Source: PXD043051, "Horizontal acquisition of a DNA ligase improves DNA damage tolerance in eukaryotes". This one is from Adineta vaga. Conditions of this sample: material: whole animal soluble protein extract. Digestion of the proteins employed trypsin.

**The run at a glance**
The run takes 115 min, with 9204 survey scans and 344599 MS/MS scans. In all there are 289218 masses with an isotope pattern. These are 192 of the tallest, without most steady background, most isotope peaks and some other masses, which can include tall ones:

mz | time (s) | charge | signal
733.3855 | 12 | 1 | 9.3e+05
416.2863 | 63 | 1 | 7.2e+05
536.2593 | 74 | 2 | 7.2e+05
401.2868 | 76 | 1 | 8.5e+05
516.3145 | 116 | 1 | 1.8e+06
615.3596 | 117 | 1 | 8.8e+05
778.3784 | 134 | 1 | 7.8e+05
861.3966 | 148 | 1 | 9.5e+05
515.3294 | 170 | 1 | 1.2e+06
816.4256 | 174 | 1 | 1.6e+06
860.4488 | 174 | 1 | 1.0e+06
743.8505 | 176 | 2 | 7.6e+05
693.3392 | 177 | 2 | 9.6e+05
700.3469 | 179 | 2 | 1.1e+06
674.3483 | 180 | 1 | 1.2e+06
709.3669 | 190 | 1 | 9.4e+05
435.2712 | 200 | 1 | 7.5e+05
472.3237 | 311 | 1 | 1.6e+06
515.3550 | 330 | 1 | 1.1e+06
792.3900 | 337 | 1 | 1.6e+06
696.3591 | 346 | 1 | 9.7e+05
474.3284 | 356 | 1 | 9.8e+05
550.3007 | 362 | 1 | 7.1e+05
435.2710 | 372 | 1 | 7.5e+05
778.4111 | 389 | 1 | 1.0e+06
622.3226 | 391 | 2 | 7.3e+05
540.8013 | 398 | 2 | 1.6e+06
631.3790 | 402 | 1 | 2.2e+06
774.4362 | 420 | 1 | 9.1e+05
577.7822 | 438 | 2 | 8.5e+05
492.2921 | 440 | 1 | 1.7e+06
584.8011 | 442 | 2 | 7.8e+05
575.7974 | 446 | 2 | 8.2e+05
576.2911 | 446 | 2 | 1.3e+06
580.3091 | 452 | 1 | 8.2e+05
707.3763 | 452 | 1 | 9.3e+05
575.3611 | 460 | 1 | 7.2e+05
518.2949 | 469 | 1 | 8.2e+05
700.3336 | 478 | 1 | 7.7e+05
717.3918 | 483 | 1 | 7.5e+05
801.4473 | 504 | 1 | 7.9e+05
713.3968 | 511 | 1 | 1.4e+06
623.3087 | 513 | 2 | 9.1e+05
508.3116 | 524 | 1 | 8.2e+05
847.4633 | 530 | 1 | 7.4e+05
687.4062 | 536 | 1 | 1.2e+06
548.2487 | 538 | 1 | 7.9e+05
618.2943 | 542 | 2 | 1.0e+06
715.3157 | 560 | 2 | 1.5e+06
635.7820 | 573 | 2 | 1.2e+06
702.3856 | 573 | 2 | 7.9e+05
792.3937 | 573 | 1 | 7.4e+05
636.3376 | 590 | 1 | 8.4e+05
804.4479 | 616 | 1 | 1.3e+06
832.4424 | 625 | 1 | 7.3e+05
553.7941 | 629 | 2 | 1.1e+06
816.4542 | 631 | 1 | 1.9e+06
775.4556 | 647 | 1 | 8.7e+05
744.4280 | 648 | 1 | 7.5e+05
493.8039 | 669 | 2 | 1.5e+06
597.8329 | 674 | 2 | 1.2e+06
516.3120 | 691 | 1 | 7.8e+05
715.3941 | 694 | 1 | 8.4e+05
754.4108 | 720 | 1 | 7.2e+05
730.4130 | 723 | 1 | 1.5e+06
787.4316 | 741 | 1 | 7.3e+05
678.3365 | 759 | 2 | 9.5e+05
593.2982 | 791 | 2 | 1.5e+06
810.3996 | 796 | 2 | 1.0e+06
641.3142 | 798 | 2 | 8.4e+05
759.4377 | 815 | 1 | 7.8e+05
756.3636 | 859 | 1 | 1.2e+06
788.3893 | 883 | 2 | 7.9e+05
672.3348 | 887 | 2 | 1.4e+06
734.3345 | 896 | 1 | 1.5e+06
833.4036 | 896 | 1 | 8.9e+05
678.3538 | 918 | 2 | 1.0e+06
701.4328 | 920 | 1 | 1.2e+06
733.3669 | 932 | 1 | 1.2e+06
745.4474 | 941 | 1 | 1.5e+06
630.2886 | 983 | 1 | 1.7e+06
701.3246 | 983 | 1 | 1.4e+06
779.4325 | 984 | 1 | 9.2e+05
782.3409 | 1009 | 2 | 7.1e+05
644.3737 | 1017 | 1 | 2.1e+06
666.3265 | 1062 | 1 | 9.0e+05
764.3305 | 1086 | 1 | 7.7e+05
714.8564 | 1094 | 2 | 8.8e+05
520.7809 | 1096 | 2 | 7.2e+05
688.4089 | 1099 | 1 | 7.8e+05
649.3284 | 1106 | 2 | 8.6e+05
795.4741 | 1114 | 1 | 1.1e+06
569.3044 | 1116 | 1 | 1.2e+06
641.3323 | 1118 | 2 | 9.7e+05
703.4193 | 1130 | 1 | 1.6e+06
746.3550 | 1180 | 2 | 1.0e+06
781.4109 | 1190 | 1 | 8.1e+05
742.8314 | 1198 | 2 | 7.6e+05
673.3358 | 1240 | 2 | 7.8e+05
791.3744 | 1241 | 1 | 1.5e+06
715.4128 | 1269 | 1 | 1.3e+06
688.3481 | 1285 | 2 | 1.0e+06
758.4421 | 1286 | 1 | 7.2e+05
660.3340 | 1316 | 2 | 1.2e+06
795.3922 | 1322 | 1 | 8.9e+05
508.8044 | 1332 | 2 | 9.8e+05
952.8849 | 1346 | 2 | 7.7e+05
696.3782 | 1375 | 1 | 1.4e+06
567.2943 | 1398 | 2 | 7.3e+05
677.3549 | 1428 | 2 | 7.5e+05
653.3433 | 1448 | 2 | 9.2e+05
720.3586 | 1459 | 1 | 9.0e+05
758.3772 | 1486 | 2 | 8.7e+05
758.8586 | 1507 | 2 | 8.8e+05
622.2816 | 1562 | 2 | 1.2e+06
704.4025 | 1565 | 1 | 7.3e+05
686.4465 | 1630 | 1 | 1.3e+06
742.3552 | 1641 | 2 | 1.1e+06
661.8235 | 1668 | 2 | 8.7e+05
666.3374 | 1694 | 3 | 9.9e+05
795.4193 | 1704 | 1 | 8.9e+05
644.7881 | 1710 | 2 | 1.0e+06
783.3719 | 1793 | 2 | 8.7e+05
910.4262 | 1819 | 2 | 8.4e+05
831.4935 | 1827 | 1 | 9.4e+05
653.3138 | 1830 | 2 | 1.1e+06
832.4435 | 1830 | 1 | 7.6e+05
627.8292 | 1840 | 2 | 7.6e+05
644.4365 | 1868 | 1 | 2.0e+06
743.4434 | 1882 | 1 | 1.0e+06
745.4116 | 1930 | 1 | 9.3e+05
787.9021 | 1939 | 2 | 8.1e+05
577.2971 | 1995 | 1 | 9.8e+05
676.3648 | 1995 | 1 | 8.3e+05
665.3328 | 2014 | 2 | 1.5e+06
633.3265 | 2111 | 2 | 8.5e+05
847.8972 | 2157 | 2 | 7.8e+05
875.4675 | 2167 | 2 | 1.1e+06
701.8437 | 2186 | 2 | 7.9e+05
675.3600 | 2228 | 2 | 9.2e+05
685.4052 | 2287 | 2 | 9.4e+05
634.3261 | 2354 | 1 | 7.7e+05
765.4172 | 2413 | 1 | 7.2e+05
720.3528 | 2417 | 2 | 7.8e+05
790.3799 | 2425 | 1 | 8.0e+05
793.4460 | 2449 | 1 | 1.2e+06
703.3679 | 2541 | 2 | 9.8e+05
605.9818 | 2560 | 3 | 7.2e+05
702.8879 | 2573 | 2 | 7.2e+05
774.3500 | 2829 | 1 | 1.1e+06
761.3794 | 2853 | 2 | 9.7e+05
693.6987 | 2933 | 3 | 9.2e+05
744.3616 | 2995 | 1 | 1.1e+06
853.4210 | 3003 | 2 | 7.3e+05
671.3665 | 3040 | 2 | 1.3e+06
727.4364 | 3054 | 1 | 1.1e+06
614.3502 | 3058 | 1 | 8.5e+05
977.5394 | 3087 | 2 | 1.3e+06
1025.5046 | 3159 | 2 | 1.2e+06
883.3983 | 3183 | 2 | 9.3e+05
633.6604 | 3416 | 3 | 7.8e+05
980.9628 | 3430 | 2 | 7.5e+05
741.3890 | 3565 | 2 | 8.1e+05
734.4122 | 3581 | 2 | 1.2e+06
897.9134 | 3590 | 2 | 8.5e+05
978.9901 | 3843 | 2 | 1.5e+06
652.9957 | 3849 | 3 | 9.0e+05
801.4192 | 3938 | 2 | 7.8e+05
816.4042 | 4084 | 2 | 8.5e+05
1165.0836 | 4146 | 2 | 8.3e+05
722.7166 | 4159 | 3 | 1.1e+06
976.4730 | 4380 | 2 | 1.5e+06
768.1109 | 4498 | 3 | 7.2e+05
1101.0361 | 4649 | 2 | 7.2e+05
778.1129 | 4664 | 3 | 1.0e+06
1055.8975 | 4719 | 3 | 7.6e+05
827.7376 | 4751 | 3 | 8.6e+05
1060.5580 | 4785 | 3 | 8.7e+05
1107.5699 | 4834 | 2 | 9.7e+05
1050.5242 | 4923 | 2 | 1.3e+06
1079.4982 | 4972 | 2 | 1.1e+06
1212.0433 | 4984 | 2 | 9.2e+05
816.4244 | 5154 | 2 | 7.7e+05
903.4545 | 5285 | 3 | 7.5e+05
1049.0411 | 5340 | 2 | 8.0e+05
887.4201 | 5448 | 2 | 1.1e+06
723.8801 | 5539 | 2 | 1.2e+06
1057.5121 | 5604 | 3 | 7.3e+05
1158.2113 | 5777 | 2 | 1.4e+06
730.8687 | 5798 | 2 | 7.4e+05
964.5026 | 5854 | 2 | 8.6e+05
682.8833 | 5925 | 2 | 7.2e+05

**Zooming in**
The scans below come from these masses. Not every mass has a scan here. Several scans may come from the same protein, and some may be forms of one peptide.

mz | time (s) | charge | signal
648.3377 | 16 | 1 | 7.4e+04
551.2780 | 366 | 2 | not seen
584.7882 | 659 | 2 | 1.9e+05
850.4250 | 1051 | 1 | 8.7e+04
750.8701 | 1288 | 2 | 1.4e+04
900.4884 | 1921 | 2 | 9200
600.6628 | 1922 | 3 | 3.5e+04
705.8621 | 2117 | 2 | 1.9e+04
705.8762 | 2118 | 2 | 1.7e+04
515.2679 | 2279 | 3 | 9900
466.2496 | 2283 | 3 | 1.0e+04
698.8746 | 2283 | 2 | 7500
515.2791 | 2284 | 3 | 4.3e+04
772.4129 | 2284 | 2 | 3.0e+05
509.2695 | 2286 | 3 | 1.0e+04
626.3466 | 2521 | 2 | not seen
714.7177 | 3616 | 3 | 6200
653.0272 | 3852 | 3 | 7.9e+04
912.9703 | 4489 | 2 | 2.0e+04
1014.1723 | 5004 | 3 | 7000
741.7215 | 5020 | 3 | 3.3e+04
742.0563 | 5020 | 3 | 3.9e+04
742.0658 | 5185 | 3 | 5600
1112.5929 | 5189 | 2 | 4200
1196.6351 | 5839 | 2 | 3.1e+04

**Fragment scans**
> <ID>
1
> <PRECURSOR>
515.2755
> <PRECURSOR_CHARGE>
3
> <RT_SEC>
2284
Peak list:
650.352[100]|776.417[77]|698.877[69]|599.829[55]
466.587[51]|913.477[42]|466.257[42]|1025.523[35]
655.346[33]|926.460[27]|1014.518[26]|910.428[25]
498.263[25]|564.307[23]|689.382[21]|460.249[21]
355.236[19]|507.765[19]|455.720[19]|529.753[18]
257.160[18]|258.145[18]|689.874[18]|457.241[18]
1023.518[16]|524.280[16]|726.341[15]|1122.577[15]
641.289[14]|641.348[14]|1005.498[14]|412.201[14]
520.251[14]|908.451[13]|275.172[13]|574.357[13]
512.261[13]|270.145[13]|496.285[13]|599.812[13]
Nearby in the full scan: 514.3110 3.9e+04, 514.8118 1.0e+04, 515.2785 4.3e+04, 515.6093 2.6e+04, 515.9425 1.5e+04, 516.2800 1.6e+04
Peak labels:
275.172	y2 +QK
574.357	y5 +SLV
689.382	y6 +D
776.417	y7 +S
913.477	y8 +H
457.241	y8^2+
1014.518	y9 +T
507.765	y9^2+
564.307	y10^2+ +I
599.829	y11^2+ +A
650.352	y12^2+ +T
698.877	y13^2+ +P
466.257	y13^3+
257.160	y2-H2O
258.145	y2-NH3
641.348	y12-H2O^2+
689.874	y13-H2O^2+
520.251	b10-H2O^2+
270.145	int PTA
466.587	y13^3+ isotope
Suggested sequence: FPTAITHSDSLVQK
Confidence: 99%
Source protein: Ribosomal protein (EDS130_LOCUS36121, A0A815KYM3, Adineta ricciae)

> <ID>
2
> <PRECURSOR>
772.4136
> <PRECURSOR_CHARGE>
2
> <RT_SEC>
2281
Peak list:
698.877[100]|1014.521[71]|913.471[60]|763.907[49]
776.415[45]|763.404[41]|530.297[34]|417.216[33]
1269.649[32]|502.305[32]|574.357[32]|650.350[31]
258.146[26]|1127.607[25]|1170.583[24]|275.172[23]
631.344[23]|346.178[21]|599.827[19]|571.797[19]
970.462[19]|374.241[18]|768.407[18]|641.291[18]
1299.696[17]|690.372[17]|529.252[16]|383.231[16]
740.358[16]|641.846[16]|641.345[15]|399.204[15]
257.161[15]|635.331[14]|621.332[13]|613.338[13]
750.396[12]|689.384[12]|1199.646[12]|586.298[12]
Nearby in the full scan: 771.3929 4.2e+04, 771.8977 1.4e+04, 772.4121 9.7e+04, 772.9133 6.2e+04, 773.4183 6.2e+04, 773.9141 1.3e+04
Same neutral mass as scan 1, at another charge and at about the same time. Recurring here: scan 1's y5, y6, y7, y8, y9, y11^2+, y12^2+ and y13^2+.
Peak labels:
275.172	y2 +QK
374.241	y3 +V
574.357	y5 +SL
689.384	y6 +D
776.415	y7 +S
913.471	y8 +H
1014.521	y9 +T
1127.607	y10 +I
599.827	y11^2+ +A
1299.696	y12 +T
650.350	y12^2+
698.877	y13^2+ +P
346.178	b3 +FPT
417.216	b4 +A
530.297	b5 +I
631.344	b6 +T
768.407	b7 +H
970.462	b9 +SD
529.252	b10^2+ +S
1170.583	b11 +L
1269.649	b12 +V
635.331	b12^2+
257.161	y2-H2O
258.146	y2-NH3
641.345	y12-H2O^2+
399.204	b4-H2O
613.338	b6-H2O
750.396	b7-H2O
502.305	a5
763.404	parent-H2O^2+
763.907	parent-NH3^2+
383.231	int PTAI
621.332	int PTAITH
641.846	y12-H2O^2+ isotope
Suggested sequence: FPTAITHSDSLVQK
Confidence: 99%
Source protein: Ribosomal protein (EDS130_LOCUS36121, A0A815KYM3, Adineta ricciae)

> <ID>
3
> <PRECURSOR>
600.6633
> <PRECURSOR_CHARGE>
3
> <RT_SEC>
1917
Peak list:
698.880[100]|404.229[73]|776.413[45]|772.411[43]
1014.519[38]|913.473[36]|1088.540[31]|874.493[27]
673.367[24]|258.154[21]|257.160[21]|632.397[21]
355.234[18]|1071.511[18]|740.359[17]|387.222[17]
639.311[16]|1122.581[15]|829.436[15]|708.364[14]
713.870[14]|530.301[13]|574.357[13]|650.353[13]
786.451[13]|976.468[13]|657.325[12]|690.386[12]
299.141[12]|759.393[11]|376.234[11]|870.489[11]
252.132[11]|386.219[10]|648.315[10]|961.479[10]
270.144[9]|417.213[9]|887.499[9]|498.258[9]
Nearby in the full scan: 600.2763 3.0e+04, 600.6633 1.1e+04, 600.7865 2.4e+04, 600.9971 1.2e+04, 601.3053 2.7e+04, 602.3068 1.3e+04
Against scan 2, the neutral mass is about 256.16 Da heavier. Recurring here: that scan's y5, y7, y8, y9, y12^2+ and y13^2+. Moved by the same mass, divided by the ion's charge: scan 2's b4 to 673.367 (b7 here), b5 to 786.451 (b8 here), b6 to 887.499 (b9 here), b10^2+ to 657.325 (b13^2+ here).
Peak labels:
574.357	y5
776.413	y7 +SD
913.473	y8 +H
1014.519	y9 +T
650.353	y12^2+ +TAI
698.880	y13^2+ +P
772.411	y14^2+ +F
257.160	b3 +AGK
404.229	b4 +F
673.367	b7 +PTA
786.451	b8 +I
887.499	b9 +T
657.325	b13^2+
713.870	b14^2+ +L
759.393	y7-NH3
386.219	b4-H2O
648.315	b13-H2O^2+
376.234	a4
252.132	int PTA-H2O
270.144	int PTA
387.222	int TAIT
417.213	int FPTA
Suggested sequence: AGKFPTAITHSDSLVQK
Confidence: 99%
Source protein: Ribosomal protein (EDS130_LOCUS36121, A0A815KYM3, Adineta ricciae)

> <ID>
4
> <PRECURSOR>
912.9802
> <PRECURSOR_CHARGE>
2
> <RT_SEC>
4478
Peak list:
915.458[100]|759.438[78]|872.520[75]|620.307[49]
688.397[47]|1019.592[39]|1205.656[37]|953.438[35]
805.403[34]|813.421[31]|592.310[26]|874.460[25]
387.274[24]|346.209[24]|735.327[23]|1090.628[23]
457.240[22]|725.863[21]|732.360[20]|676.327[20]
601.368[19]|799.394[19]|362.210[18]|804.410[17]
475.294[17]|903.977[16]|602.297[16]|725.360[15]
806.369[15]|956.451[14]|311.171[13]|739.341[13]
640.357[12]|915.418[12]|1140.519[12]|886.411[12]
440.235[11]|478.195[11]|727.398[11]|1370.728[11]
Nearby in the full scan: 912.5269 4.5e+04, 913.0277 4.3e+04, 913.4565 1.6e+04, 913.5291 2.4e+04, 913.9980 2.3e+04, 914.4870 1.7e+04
Peak labels:
387.274	y3 +VIR
601.368	y5 +DV
688.397	y6 +S
759.438	y7 +A
872.520	y8 +L
1019.592	y9 +F
1090.628	y10 +A
1205.656	y11 +D
457.240	b4
620.307	b5 +Y
735.327	b6 +D
806.369	b7 +A
953.438	b8 +F
804.410	y14-NH3^2+
311.171	b3-H2O
602.297	b5-H2O
592.310	a5
903.977	parent-H2O^2+
478.195	int QYDA
Suggested sequence: LSQQYDAFLASDVVIR
Confidence: 99%
Source protein: Ribosomal protein (EDS130_LOCUS36121, A0A815KYM3, Adineta ricciae)

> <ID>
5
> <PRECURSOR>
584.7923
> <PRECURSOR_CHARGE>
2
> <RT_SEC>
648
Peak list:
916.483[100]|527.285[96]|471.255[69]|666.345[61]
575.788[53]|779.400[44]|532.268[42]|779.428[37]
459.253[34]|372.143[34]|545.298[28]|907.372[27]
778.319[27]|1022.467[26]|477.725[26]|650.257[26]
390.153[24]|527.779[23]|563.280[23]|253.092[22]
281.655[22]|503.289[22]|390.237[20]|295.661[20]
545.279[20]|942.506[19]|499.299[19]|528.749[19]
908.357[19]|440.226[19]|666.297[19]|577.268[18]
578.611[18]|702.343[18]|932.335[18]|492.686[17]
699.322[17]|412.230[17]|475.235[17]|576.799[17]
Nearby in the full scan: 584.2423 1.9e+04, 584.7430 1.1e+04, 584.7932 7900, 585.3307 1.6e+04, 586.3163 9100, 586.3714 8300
Peak labels:
503.289	y4
666.345	y5 +Y
779.428	y6 +L
916.483	y7 +H
527.285	y8^2+ +H
253.092	b2 +DH
390.153	b3 +H
666.297	b5 +LY
1022.467	b8 +LQD
372.143	b3-H2O
575.788	parent-H2O^2+
390.237	int LYL
Suggested sequence: DHHLYLQDK
Confidence: 95%
Source protein: SAM-dependent MTase RsmB/NOP-type domain-containing protein (EDS130_LOCUS2435, A0A813PIH0, Adineta ricciae)

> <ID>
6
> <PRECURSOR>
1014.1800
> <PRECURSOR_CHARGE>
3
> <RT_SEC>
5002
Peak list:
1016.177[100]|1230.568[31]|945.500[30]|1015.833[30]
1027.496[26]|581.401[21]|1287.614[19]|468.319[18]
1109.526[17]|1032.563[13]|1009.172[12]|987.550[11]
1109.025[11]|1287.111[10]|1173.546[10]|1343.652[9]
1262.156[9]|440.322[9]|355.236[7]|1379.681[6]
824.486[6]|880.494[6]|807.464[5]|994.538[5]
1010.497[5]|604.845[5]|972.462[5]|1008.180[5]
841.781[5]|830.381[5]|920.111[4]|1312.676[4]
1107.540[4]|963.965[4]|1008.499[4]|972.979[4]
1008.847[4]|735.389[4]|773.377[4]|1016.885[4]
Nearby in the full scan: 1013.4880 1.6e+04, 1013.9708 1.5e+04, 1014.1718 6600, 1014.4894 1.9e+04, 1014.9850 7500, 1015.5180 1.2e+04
Peak labels:
880.494	y8
994.538	y9 +N
604.845	y11^2+ +TI
1027.496	y18^2+
1109.025	y19^2+ +Y
1173.546	y20^2+ +E
1230.568	y21^2+ +N
1287.111	y22^2+ +I
1343.652	y23^2+ +L
355.236	b4
468.319	b5 +L
581.401	b6 +I
824.486	b8 +NE
987.550	b9 +Y
807.464	b8-NH3
440.322	a5
1008.180	parent-H2O^3+
1008.499	parent-NH3^3+
1109.526	y19^2+ isotope
1287.614	y22^2+ isotope
Suggested sequence: IGIALINEYPC[+57.0215]LAC[+57.0215]EDTINPHGLITSR
Confidence: 90%
Source protein: Uncharacterized protein (XAT740_LOCUS43375, A0A815XHK2, Adineta ricciae)

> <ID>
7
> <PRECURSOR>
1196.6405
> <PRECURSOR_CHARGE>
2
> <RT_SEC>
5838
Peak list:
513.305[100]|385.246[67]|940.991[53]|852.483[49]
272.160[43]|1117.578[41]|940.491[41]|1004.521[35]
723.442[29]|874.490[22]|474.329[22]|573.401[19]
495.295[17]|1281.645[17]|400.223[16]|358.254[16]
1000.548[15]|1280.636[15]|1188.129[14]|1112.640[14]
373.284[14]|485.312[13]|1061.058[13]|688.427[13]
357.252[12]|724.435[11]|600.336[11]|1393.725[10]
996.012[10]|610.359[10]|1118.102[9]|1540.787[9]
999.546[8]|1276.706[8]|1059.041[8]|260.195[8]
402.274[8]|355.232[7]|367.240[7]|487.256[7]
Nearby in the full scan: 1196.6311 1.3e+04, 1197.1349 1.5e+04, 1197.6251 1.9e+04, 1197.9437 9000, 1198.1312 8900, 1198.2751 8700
Peak labels:
260.195	y2 +LK
373.284	y3 +L
474.329	y4 +T
573.401	y5 +V
688.427	y6 +D
874.490	y8 +GE
1117.578	y10 +NE
1280.636	y11 +Y
1393.725	y12 +L
1540.787	y13 +F
940.491	y16^2+ +PLE
1004.521	y17^2+ +Q
1061.058	y18^2+ +I
272.160	b3 +SAL
385.246	b4 +I
513.305	b5 +Q
610.359	b6 +P
723.442	b7 +L
852.483	b8 +E
999.546	b9 +F
1112.640	b10 +L
996.012	y17-NH3^2+
367.240	b4-H2O
495.295	b5-H2O
357.252	a4
485.312	a5
1188.129	parent-NH3^2+
355.232	int LIQ
487.256	int PLEF
940.991	y16^2+ isotope
1281.645	y11 isotope
Suggested sequence: SALIQPLEFLYNEGEDVTLLK
Confidence: 99%
Source protein: SAM-dependent MTase RsmB/NOP-type domain-containing protein (EDS130_LOCUS2435, A0A813PIH0, Adineta ricciae)

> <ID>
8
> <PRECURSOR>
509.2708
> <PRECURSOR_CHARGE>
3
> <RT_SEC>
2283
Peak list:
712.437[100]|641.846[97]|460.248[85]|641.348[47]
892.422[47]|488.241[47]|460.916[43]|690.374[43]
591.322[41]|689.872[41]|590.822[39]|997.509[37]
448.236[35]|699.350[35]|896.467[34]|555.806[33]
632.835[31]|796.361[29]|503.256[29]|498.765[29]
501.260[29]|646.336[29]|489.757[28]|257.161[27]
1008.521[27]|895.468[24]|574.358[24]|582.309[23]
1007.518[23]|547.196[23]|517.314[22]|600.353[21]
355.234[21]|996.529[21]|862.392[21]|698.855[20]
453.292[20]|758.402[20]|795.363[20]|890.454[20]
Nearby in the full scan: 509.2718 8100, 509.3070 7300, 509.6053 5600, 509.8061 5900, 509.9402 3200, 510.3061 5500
Relative to scan 1, this peptide measures about 18.01 Da lighter. Recurring here: scan 1's y5. Shifted by that mass, divided by the ion's charge: that scan's y7 to 758.402, y8 to 895.468, y8^2+ to 448.236, y9^2+ to 498.765, y11^2+ to 590.822.
Peak labels:
574.358	y5
758.402	y7 +S[-18.0106]D
895.468	y8 +H
448.236	y8^2+
498.765	y9^2+ +T
590.822	y11^2+ +AI
641.348	y12^2+ +T
689.872	y13^2+ +P
460.248	y13^3+
257.161	y2-H2O
489.757	y9-H2O^2+
582.309	y11-NH3^2+
632.835	y12-NH3^2+
591.322	y11^2+ isotope
690.374	y13^2+ isotope
Suggested sequence: FPTAITHS[-18.0106]DSLVQK
Confidence: 50%
Runners-up: FPTAITHSD[-18.0106]SLVQK [35%]
Source protein: Ribosomal protein (EDS130_LOCUS36121, A0A815KYM3, Adineta ricciae)

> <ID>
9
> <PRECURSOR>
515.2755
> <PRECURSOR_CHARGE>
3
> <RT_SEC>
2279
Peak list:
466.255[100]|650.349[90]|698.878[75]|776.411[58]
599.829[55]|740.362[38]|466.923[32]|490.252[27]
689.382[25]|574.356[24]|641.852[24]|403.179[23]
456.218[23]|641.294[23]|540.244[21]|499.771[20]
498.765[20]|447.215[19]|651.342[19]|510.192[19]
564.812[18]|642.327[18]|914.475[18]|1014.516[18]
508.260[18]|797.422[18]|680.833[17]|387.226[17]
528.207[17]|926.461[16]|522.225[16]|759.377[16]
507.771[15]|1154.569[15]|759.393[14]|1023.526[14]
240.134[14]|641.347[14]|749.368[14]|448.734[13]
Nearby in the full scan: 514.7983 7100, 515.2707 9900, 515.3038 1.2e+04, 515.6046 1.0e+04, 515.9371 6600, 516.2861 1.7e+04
Same precursor as scan 1 and at about the same time. The peaks in common include that scan's y6, y7, y9, y9^2+, y11^2+, y12^2+, y13^2+ and y13^3+.
Peak labels:
574.356	y5
689.382	y6 +D
776.411	y7 +S
1014.516	y9 +TH
507.771	y9^2+
599.829	y11^2+ +AI
650.349	y12^2+ +T
698.878	y13^2+ +P
466.255	y13^3+
759.393	y7-NH3
448.734	y8-NH3^2+
498.765	y9-H2O^2+
641.347	y12-H2O^2+
387.226	int TAIT
Suggested sequence: FPTAITHSDSLVQK
Confidence: 99%
Source protein: Ribosomal protein (EDS130_LOCUS36121, A0A815KYM3, Adineta ricciae)

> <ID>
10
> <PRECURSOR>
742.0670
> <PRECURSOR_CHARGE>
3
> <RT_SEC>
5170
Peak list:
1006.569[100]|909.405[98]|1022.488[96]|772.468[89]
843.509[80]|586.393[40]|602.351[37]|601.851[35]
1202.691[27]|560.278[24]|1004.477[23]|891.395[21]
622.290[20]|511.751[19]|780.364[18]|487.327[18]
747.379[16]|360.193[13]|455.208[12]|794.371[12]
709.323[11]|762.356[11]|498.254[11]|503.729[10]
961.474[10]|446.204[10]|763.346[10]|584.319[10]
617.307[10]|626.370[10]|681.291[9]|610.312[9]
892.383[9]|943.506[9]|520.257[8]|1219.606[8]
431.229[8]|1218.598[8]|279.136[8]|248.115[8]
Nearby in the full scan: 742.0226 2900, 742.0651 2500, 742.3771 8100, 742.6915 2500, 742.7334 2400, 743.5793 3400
Peak labels:
487.327	y4
586.393	y5 +V
772.468	y6 +W
843.509	y7 +A
1006.569	y8 +Y
1202.691	y10 +PV
601.851	y10^2+
622.290	b5
709.323	b6 +S
780.364	b7 +A
909.405	b8 +E
455.208	b8^2+
1022.488	b9 +L
511.751	b9^2+
560.278	b10^2+ +P
1218.598	b11 +V
762.356	b7-H2O
763.346	b7-NH3
891.395	b8-H2O
892.383	b8-NH3
446.204	b8-H2O^2+
1004.477	b9-H2O
360.193	int PVY
431.229	int PVYA
520.257	int VYAW
617.307	int PVYAW
602.351	y10^2+ isotope
1219.606	b11 isotope
Suggested sequence: EVQQHSAELPVYAWVNLIK
Confidence: 99%
Source protein: a variant or close relative of SAM-dependent MTase RsmB/NOP-type domain-containing protein (EDS130_LOCUS2435, A0A813PIH0, Adineta ricciae)

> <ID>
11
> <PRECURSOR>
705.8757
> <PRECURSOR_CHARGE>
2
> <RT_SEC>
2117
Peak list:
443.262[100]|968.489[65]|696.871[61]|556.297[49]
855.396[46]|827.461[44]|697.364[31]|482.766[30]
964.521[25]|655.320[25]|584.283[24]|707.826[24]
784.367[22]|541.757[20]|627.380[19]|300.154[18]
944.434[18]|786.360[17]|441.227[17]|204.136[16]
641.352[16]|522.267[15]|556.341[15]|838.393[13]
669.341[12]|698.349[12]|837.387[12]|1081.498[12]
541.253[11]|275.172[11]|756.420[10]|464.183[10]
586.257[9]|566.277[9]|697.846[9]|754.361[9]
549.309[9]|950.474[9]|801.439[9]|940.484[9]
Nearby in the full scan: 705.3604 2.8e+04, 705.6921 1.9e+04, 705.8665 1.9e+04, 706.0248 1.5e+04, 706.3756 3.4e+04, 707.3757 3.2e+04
Peak labels:
655.320	y5
784.367	y6 +E
855.396	y7 +A
968.489	y8 +L
443.262	b4
556.341	b5 +L
627.380	b6 +A
756.420	b7 +E
837.387	y7-H2O
950.474	y8-H2O
696.871	parent-H2O^2+
697.364	parent-NH3^2+
838.393	y7-H2O isotope
Suggested sequence: VKQSLAEHQQDK
Confidence: 35%
Source protein: Uncharacterized protein (EDS130_LOCUS18370, A0A814LS44, Adineta ricciae), if the peptide is right

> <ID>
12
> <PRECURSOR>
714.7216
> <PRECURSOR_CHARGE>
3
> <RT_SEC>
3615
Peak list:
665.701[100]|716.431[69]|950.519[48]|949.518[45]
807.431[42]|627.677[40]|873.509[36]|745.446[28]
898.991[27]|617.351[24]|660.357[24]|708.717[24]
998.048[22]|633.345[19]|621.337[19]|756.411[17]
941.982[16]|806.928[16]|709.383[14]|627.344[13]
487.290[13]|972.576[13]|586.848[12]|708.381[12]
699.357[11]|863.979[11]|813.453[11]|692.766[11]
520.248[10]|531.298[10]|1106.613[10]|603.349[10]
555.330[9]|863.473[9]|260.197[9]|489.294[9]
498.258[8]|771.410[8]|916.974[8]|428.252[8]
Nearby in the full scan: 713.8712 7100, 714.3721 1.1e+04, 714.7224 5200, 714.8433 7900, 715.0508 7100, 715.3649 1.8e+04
Relative to scan 2, this peptide measures about 598.33 Da heavier. Shifted by that mass, divided by the ion's charge: scan 2's y2 to 873.509 (y7 here), y3 to 972.576 (y8 here), y11^2+ to 898.991 (y16^2+ here), y12^2+ to 949.518 (y17^2+ here), y13^2+ to 998.048 (y18^2+ here).
Peak labels:
260.197	y2 +IK
617.351	y5 +VEE
745.446	y6 +K
873.509	y7 +Q
972.576	y8 +V
586.848	y10^2+ +SL
756.411	y13^2+ +HSD
806.928	y14^2+ +T
863.473	y15^2+ +I
898.991	y16^2+ +A
949.518	y17^2+ +T
633.345	y17^3+
998.048	y18^2+ +P
665.701	y18^3+
699.357	b13^2+
941.982	b17^2+
428.252	y7-H2O^2+
520.248	b10-H2O^2+
708.717	parent-H2O^3+
621.337	int PTAITH
863.979	y15^2+ isotope
Suggested sequence: FPTAITHSDSLVQKVEEIK
Confidence: 99%
Source protein: Ribosomal protein (EDS130_LOCUS36121, A0A815KYM3, Adineta ricciae)

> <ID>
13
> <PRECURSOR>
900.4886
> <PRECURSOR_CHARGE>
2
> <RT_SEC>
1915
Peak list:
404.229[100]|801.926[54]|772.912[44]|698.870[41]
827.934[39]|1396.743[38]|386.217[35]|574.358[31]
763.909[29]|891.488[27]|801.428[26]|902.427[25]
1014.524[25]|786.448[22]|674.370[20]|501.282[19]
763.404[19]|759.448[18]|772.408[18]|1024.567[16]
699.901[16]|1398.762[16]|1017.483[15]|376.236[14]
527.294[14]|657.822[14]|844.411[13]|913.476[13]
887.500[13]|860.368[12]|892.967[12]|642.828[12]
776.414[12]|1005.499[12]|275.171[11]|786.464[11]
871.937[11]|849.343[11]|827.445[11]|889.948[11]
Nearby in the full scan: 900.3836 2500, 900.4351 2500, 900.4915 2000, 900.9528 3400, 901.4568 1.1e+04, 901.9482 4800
The same neutral mass as scan 3, at another charge and at about the same time. Shared peaks include scan 3's b8, b9, y5, y7, y8, y9, y13^2+ and y14^2+.
Peak labels:
275.171	y2 +QK
574.358	y5 +SLV
776.414	y7 +SD
913.476	y8 +H
1014.524	y9 +T
1396.743	y13
698.870	y13^2+
772.408	y14^2+ +F
404.229	b4
501.282	b5 +P
786.448	b8 +TAI
887.500	b9 +T
1024.567	b10 +H
763.404	b15^2+
827.445	b16^2+ +Q
763.909	y14-NH3^2+
827.934	y15-NH3^2+
386.217	b4-H2O
376.236	a4
891.488	parent-H2O^2+
Suggested sequence: AGKFPTAITHSDSLVQK
Confidence: 99%
Source protein: Ribosomal protein (EDS130_LOCUS36121, A0A815KYM3, Adineta ricciae)

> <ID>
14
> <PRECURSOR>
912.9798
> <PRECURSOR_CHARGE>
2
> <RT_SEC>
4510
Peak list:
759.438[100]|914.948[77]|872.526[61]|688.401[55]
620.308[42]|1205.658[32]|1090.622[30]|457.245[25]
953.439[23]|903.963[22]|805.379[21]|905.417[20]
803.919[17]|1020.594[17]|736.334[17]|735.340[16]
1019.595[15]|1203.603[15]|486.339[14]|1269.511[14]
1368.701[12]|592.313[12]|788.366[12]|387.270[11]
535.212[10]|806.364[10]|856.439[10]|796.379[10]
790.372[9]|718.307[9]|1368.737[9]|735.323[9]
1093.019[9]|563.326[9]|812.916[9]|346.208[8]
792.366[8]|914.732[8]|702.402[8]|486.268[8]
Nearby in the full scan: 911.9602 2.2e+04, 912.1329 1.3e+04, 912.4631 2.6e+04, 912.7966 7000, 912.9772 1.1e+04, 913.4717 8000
Same precursor as scan 4. The peaks in common include scan 4's b8, y3, y6, y7, y8, y9, y10 and y11.
Peak labels:
387.270	y3 +VIR
486.339	y4 +V
688.401	y6 +SD
759.438	y7 +A
872.526	y8 +L
1019.595	y9 +F
1090.622	y10 +A
1205.658	y11 +D
1368.701	y12 +Y
812.916	y14^2+ +QQ
856.439	y15^2+ +S
457.245	b4
620.308	b5 +Y
735.323	b6 +D
806.364	b7 +A
953.439	b8 +F
803.919	y14-H2O^2+
718.307	b6-NH3
788.366	b7-H2O
592.313	a5
903.963	parent-H2O^2+
535.212	int QQYD
1020.594	y9 isotope
Suggested sequence: LSQQYDAFLASDVVIR
Confidence: 99%
Source protein: Ribosomal protein (EDS130_LOCUS36121, A0A815KYM3, Adineta ricciae)

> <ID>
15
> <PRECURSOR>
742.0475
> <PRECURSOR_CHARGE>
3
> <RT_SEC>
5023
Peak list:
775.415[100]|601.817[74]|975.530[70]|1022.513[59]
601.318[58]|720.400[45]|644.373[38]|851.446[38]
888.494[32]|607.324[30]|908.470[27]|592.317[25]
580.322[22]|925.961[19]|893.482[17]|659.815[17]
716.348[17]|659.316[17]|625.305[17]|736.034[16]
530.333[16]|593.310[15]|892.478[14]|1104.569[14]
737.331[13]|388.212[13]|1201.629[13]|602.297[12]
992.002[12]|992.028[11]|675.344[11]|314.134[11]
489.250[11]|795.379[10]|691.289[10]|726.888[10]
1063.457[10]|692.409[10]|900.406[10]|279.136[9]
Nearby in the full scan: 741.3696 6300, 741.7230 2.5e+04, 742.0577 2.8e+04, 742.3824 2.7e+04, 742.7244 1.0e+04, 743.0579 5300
Peak labels:
530.333	y4
644.373	y5 +N
775.415	y6 +M
388.212	y6^2+
888.494	y7 +I
975.530	y8 +S
1104.569	y9 +E
1201.629	y10 +P
601.318	y10^2+
607.324	b5
720.400	b6 +L
851.446	b7 +M
908.470	b8 +G
1022.513	b9 +N
592.317	y10-H2O^2+
659.316	b12-H2O^2+
659.815	b12-NH3^2+
716.348	b13-NH3^2+
692.409	a6
736.034	parent-NH3^3+
314.134	int PES
601.817	y10^2+ isotope
Suggested sequence: VQHELLMGNPESIMNELIR selected as M+1
Confidence: 90%
Source protein: Uncharacterized protein (XAT740_LOCUS43375, A0A815XHK2, Adineta ricciae)

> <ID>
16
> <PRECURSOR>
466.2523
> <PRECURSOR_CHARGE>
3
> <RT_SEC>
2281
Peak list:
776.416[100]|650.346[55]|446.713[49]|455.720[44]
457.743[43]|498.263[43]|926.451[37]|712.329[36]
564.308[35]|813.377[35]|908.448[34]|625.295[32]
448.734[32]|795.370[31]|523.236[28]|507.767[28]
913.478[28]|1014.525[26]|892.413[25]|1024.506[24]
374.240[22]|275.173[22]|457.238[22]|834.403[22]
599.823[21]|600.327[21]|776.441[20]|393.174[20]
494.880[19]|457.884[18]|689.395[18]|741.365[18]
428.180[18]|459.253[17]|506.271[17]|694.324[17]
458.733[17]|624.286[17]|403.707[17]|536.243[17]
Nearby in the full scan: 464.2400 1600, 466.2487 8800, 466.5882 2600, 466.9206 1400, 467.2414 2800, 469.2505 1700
Compared with scan 1, the neutral mass is about 147.07 Da lighter. The two peak together, so the shorter may have broken off the longer in the ion source. Recurring here: that scan's y7, y8, y8^2+, y9, y9^2+, y10^2+, y11^2+ and y12^2+.
Peak labels:
275.173	y2 +QK
374.240	y3 +V
689.395	y6 +DSL
776.416	y7 +S
913.478	y8 +H
457.238	y8^2+
1014.525	y9 +T
507.767	y9^2+
564.308	y10^2+ +I
599.823	y11^2+ +A
650.346	y12^2+ +T
455.720	b9^2+
448.734	y8-NH3^2+
892.413	b9-H2O
446.713	b9-H2O^2+
600.327	y11^2+ isotope
Suggested sequence: PTAITHSDSLVQK
Confidence: 99%
Source protein: Ribosomal protein (EDS130_LOCUS36121, A0A815KYM3, Adineta ricciae)

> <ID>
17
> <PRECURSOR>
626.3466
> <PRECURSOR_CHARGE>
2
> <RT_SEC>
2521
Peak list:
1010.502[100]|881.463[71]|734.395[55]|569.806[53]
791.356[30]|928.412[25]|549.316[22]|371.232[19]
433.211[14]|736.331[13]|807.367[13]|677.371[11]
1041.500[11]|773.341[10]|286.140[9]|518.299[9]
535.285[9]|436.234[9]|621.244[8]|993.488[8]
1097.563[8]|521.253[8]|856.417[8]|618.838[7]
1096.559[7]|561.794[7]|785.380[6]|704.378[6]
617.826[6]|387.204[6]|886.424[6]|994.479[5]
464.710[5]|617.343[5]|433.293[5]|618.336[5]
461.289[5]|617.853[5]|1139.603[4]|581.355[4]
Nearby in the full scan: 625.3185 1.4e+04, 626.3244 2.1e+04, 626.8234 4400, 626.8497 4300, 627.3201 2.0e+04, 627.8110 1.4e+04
Peak labels:
436.234	y3 +FNR
549.316	y4 +L
677.371	y5 +Q
734.395	y6 +G
881.463	y7 +F
1010.502	y8 +E
569.806	y9^2+ +K
371.232	b3 +IKE
518.299	b4 +F
993.488	y8-NH3
617.343	parent-H2O^2+
617.826	parent-NH3^2+
Suggested sequence: IKEFGQLFNR
Confidence: 99%
Source protein: SAM-dependent MTase RsmB/NOP-type domain-containing protein (EDS130_LOCUS2435, A0A813PIH0, Adineta ricciae)

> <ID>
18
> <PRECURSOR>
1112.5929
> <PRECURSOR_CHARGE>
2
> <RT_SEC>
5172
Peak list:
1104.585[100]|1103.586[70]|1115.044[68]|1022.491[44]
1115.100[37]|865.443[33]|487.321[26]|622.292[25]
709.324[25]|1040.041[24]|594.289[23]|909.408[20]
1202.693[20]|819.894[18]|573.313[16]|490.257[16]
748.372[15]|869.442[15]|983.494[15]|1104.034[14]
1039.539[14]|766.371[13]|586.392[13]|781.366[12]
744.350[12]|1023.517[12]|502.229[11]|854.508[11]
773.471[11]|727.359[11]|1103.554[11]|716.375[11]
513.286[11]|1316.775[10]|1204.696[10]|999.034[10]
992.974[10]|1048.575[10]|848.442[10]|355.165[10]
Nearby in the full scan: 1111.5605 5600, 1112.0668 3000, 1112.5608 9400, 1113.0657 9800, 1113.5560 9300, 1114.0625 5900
Same neutral mass as scan 10, at another charge and at about the same time. Shared peaks include that scan's b5, b6, b8, b9, y4, y5 and y10.
Peak labels:
487.321	y4
586.392	y5 +V
1202.693	y10
622.292	b5
709.324	b6 +S
909.408	b8 +AE
1022.491	b9 +L
819.894	b14^2+
869.442	b15^2+ +V
1039.539	b18^2+ +NLI
1103.586	parent-H2O^2+
513.286	int WVNL
716.375	int PVYAWV
1040.041	b18^2+ isotope
Suggested sequence: EVQQHSAELPVYAWVNLIK
Confidence: 90%
Source protein: a variant or close relative of SAM-dependent MTase RsmB/NOP-type domain-containing protein (EDS130_LOCUS2435, A0A813PIH0, Adineta ricciae)

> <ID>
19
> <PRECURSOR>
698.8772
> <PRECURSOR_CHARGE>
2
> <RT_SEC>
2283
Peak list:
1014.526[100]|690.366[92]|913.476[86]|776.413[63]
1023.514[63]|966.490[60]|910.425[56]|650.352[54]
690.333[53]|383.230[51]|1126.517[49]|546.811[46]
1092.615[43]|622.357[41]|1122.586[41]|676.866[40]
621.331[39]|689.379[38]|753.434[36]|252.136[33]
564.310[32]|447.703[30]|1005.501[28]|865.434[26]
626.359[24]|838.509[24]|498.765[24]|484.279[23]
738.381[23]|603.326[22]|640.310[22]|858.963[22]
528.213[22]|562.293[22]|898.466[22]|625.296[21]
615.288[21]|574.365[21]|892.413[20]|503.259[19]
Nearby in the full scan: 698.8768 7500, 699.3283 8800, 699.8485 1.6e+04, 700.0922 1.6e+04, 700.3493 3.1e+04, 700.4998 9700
Same neutral mass as scan 16, in a different charge state and at about the same time. Recurring here: scan 16's y6, y7, y8, y9, y10^2+ and y12^2+.
Peak labels:
574.365	y5
689.379	y6 +D
776.413	y7 +S
913.476	y8 +H
1014.526	y9 +T
564.310	y10^2+ +I
650.352	y12^2+ +TA
383.230	b4
484.279	b5 +T
621.331	b6 +H
910.425	b9 +SDS
1023.514	b10 +L
1122.586	b11 +V
498.765	y9-H2O^2+
252.136	b3-H2O
603.326	b6-H2O
892.413	b9-H2O
1005.501	b10-H2O
503.259	b10-H2O^2+
690.366	parent-NH3^2+
Suggested sequence: PTAITHSDSLVQK
Confidence: 99%
Source protein: Ribosomal protein (EDS130_LOCUS36121, A0A815KYM3, Adineta ricciae)

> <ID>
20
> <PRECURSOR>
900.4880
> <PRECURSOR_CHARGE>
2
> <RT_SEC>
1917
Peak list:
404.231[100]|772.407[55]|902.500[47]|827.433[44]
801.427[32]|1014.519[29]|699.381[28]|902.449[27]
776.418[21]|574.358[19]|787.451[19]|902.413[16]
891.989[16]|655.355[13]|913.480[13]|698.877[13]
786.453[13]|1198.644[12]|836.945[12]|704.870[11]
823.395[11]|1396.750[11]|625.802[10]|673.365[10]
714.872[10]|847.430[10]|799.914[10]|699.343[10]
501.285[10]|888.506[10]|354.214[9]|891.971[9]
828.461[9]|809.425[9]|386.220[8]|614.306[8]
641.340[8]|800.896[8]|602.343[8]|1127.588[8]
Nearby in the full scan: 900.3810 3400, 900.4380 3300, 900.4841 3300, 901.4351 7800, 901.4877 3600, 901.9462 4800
Same precursor as scan 13 and at about the same time. The peaks in common include that scan's b16^2+, y5, y7, y8, y9, y13, y13^2+ and y14^2+.
Peak labels:
574.358	y5
776.418	y7 +SD
913.480	y8 +H
1014.519	y9 +T
1198.644	y11 +AI
1396.750	y13 +PT
698.877	y13^2+
772.407	y14^2+ +F
404.231	b4
501.285	b5 +P
673.365	b7 +TA
786.453	b8 +I
827.433	b16^2+
641.340	y12-H2O^2+
386.220	b4-H2O
655.355	b7-H2O
704.870	b14-H2O^2+
891.971	parent-NH3^2+
Suggested sequence: AGKFPTAITHSDSLVQK
Confidence: 99%
Source protein: Ribosomal protein (EDS130_LOCUS36121, A0A815KYM3, Adineta ricciae)

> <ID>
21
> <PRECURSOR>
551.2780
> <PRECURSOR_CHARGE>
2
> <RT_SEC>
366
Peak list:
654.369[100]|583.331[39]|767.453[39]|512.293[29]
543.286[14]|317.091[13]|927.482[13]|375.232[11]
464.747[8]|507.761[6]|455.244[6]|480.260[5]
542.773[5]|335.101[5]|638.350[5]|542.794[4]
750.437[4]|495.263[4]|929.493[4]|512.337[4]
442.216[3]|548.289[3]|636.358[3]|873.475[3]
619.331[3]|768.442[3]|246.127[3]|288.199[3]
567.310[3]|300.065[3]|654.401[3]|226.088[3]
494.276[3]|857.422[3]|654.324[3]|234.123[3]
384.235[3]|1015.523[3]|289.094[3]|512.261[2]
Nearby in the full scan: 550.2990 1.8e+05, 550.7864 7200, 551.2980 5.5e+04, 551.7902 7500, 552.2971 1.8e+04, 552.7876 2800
Peak labels:
288.199	y2 +LR
375.232	y3 +S
512.293	y4 +H
583.331	y5 +A
654.369	y6 +A
767.453	y7 +I
927.482	y8 +C[+57.0215]
507.761	y9^2+ +S
335.101	b3 +SSC[+57.0215]
495.263	y4-NH3
636.358	y6-H2O
455.244	y8-H2O^2+
317.091	b3-H2O
Suggested sequence: SSC[+57.0215]IAAHSLR
Confidence: 90%

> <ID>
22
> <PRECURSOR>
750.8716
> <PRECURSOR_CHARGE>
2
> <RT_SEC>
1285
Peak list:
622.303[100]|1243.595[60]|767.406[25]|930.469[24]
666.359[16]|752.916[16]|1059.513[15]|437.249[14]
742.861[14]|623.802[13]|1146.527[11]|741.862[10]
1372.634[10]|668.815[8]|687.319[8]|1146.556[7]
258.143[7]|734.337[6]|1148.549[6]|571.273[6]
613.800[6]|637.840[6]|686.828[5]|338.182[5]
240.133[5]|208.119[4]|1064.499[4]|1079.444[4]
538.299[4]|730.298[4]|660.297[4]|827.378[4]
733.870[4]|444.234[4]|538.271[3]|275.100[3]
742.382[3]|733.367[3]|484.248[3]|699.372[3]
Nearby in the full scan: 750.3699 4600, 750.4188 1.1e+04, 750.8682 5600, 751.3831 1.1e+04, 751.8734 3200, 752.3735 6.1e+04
Peak labels:
338.182	y2 +YR
437.249	y3 +V
538.299	y4 +T
666.359	y5 +Q
767.406	y6 +T
930.469	y7 +Y
1059.513	y8 +E
1146.556	y9 +S
1243.595	y10 +P
622.303	y10^2+
1372.634	y11 +E
686.828	y11^2+
258.143	b2 +KE
571.273	b5 +PSE
734.337	b6 +Y
1064.499	b9 +TQT
240.133	b2-H2O
1146.527	b10-NH3
741.862	parent-H2O^2+
Suggested sequence: KEPSEYTQTVYR
Confidence: 99%
Source protein: SAM-dependent MTase RsmB/NOP-type domain-containing protein (EDS130_LOCUS2435, A0A813PIH0, Adineta ricciae)

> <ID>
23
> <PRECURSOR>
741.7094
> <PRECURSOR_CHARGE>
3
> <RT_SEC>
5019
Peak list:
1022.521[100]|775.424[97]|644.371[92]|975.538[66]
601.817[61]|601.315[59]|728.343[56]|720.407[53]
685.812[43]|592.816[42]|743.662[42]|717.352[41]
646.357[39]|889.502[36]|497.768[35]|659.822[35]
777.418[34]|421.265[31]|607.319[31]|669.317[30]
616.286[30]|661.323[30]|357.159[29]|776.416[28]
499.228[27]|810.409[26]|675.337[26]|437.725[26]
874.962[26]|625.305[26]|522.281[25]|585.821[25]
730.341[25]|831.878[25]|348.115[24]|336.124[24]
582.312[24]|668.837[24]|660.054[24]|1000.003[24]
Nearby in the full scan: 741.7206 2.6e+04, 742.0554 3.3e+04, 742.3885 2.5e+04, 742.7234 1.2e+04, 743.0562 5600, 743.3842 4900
Peak labels:
644.371	y5
775.424	y6 +M
975.538	y8 +SI
601.315	y10^2+ +PE
607.319	b5
720.407	b6 +L
1022.521	b9 +MGN
616.286	b11-NH3^2+
601.817	y10^2+ isotope
Suggested sequence: VQHELLMGNPESIMNELIR
Confidence: 90%
Source protein: Uncharacterized protein (XAT740_LOCUS43375, A0A815XHK2, Adineta ricciae)

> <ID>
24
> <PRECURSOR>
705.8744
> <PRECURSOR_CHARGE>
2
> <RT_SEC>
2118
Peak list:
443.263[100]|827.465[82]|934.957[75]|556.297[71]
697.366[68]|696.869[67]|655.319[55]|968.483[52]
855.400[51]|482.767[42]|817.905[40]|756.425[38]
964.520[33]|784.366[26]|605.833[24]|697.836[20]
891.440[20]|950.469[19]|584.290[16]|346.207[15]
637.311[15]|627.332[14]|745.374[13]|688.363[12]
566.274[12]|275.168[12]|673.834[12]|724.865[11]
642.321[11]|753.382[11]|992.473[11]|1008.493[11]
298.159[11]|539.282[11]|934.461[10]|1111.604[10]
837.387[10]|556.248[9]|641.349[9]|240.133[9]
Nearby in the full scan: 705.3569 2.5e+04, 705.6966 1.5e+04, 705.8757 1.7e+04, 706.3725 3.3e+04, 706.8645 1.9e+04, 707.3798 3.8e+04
Peak labels:
655.319	y5
784.366	y6 +E
855.400	y7 +A
968.483	y8 +L
443.263	b4
756.425	b7 +LAE
637.311	y5-H2O
837.387	y7-H2O
950.469	y8-H2O
696.869	parent-H2O^2+
697.366	parent-NH3^2+
Suggested sequence: VKQSLAEHQQDK
Confidence: 60%
Source protein: Uncharacterized protein (EDS130_LOCUS18370, A0A814LS44, Adineta ricciae), if the peptide is right

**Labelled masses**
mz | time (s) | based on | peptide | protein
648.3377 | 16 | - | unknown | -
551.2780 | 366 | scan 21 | SSC[+57.0215]IAAHSLR | -
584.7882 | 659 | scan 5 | DHHLYLQDK | SAM-dependent MTase RsmB/NOP-type domain-containing protein (A0A813PIH0)
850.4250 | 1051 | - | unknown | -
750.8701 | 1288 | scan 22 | KEPSEYTQTVYR | SAM-dependent MTase RsmB/NOP-type domain-containing protein (A0A813PIH0)
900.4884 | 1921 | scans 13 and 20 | AGKFPTAITHSDSLVQK | Ribosomal protein (A0A815KYM3)
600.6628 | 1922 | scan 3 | AGKFPTAITHSDSLVQK | Ribosomal protein (A0A815KYM3)
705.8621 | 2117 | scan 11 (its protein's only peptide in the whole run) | VKQSLAEHQQDK (only a guess) | Uncharacterized protein (A0A814LS44), if the peptide is right (rests on one peptide)
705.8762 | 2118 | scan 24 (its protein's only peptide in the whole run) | VKQSLAEHQQDK (uncertain) | Uncharacterized protein (A0A814LS44), if the peptide is right (rests on one peptide)
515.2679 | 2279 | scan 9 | FPTAITHSDSLVQK | Ribosomal protein (A0A815KYM3)
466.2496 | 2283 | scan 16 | PTAITHSDSLVQK | Ribosomal protein (A0A815KYM3)
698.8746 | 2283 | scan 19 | PTAITHSDSLVQK | Ribosomal protein (A0A815KYM3)
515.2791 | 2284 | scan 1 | FPTAITHSDSLVQK | Ribosomal protein (A0A815KYM3)
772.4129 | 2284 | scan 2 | FPTAITHSDSLVQK | Ribosomal protein (A0A815KYM3)
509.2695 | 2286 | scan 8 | FPTAITHS[-18.0106]DSLVQK (site uncertain) | Ribosomal protein (A0A815KYM3)
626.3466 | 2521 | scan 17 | IKEFGQLFNR | SAM-dependent MTase RsmB/NOP-type domain-containing protein (A0A813PIH0)
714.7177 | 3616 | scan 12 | FPTAITHSDSLVQKVEEIK | Ribosomal protein (A0A815KYM3)
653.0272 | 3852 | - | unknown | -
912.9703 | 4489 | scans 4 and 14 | LSQQYDAFLASDVVIR | Ribosomal protein (A0A815KYM3)
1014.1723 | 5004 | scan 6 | IGIALINEYPC[+57.0215]LAC[+57.0215]EDTINPHGLITSR | Uncharacterized protein (A0A815XHK2)
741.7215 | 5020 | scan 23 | VQHELLMGNPESIMNELIR | Uncharacterized protein (A0A815XHK2)
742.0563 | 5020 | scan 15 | VQHELLMGNPESIMNELIR selected as M+1 | Uncharacterized protein (A0A815XHK2)
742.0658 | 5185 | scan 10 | EVQQHSAELPVYAWVNLIK | a variant or close relative of SAM-dependent MTase RsmB/NOP-type domain-containing protein (A0A813PIH0)
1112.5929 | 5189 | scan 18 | EVQQHSAELPVYAWVNLIK | a variant or close relative of SAM-dependent MTase RsmB/NOP-type domain-containing protein (A0A813PIH0)
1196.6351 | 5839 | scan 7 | SALIQPLEFLYNEGEDVTLLK | SAM-dependent MTase RsmB/NOP-type domain-containing protein (A0A813PIH0)

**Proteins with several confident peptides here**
- Scans 1, 2, 3, 4, 8, 9, 12, 13, 14, 16, 19 and 20: 5 peptides of Ribosomal protein (EDS130_LOCUS36121, A0A815KYM3, Adineta ricciae). These scans cover residues 104-119 and 132-153 of its 218 residues.
- Scans 5, 7, 10, 17, 18 and 22: 5 peptides of SAM-dependent MTase RsmB/NOP-type domain-containing protein (EDS130_LOCUS2435, A0A813PIH0, Adineta ricciae) or of its close relatives.
- Scans 6, 15 and 23: 2 peptides of Uncharacterized protein (XAT740_LOCUS43375, A0A815XHK2, Adineta ricciae). These scans cover residues 154-172 and 194-220 of its 246 residues.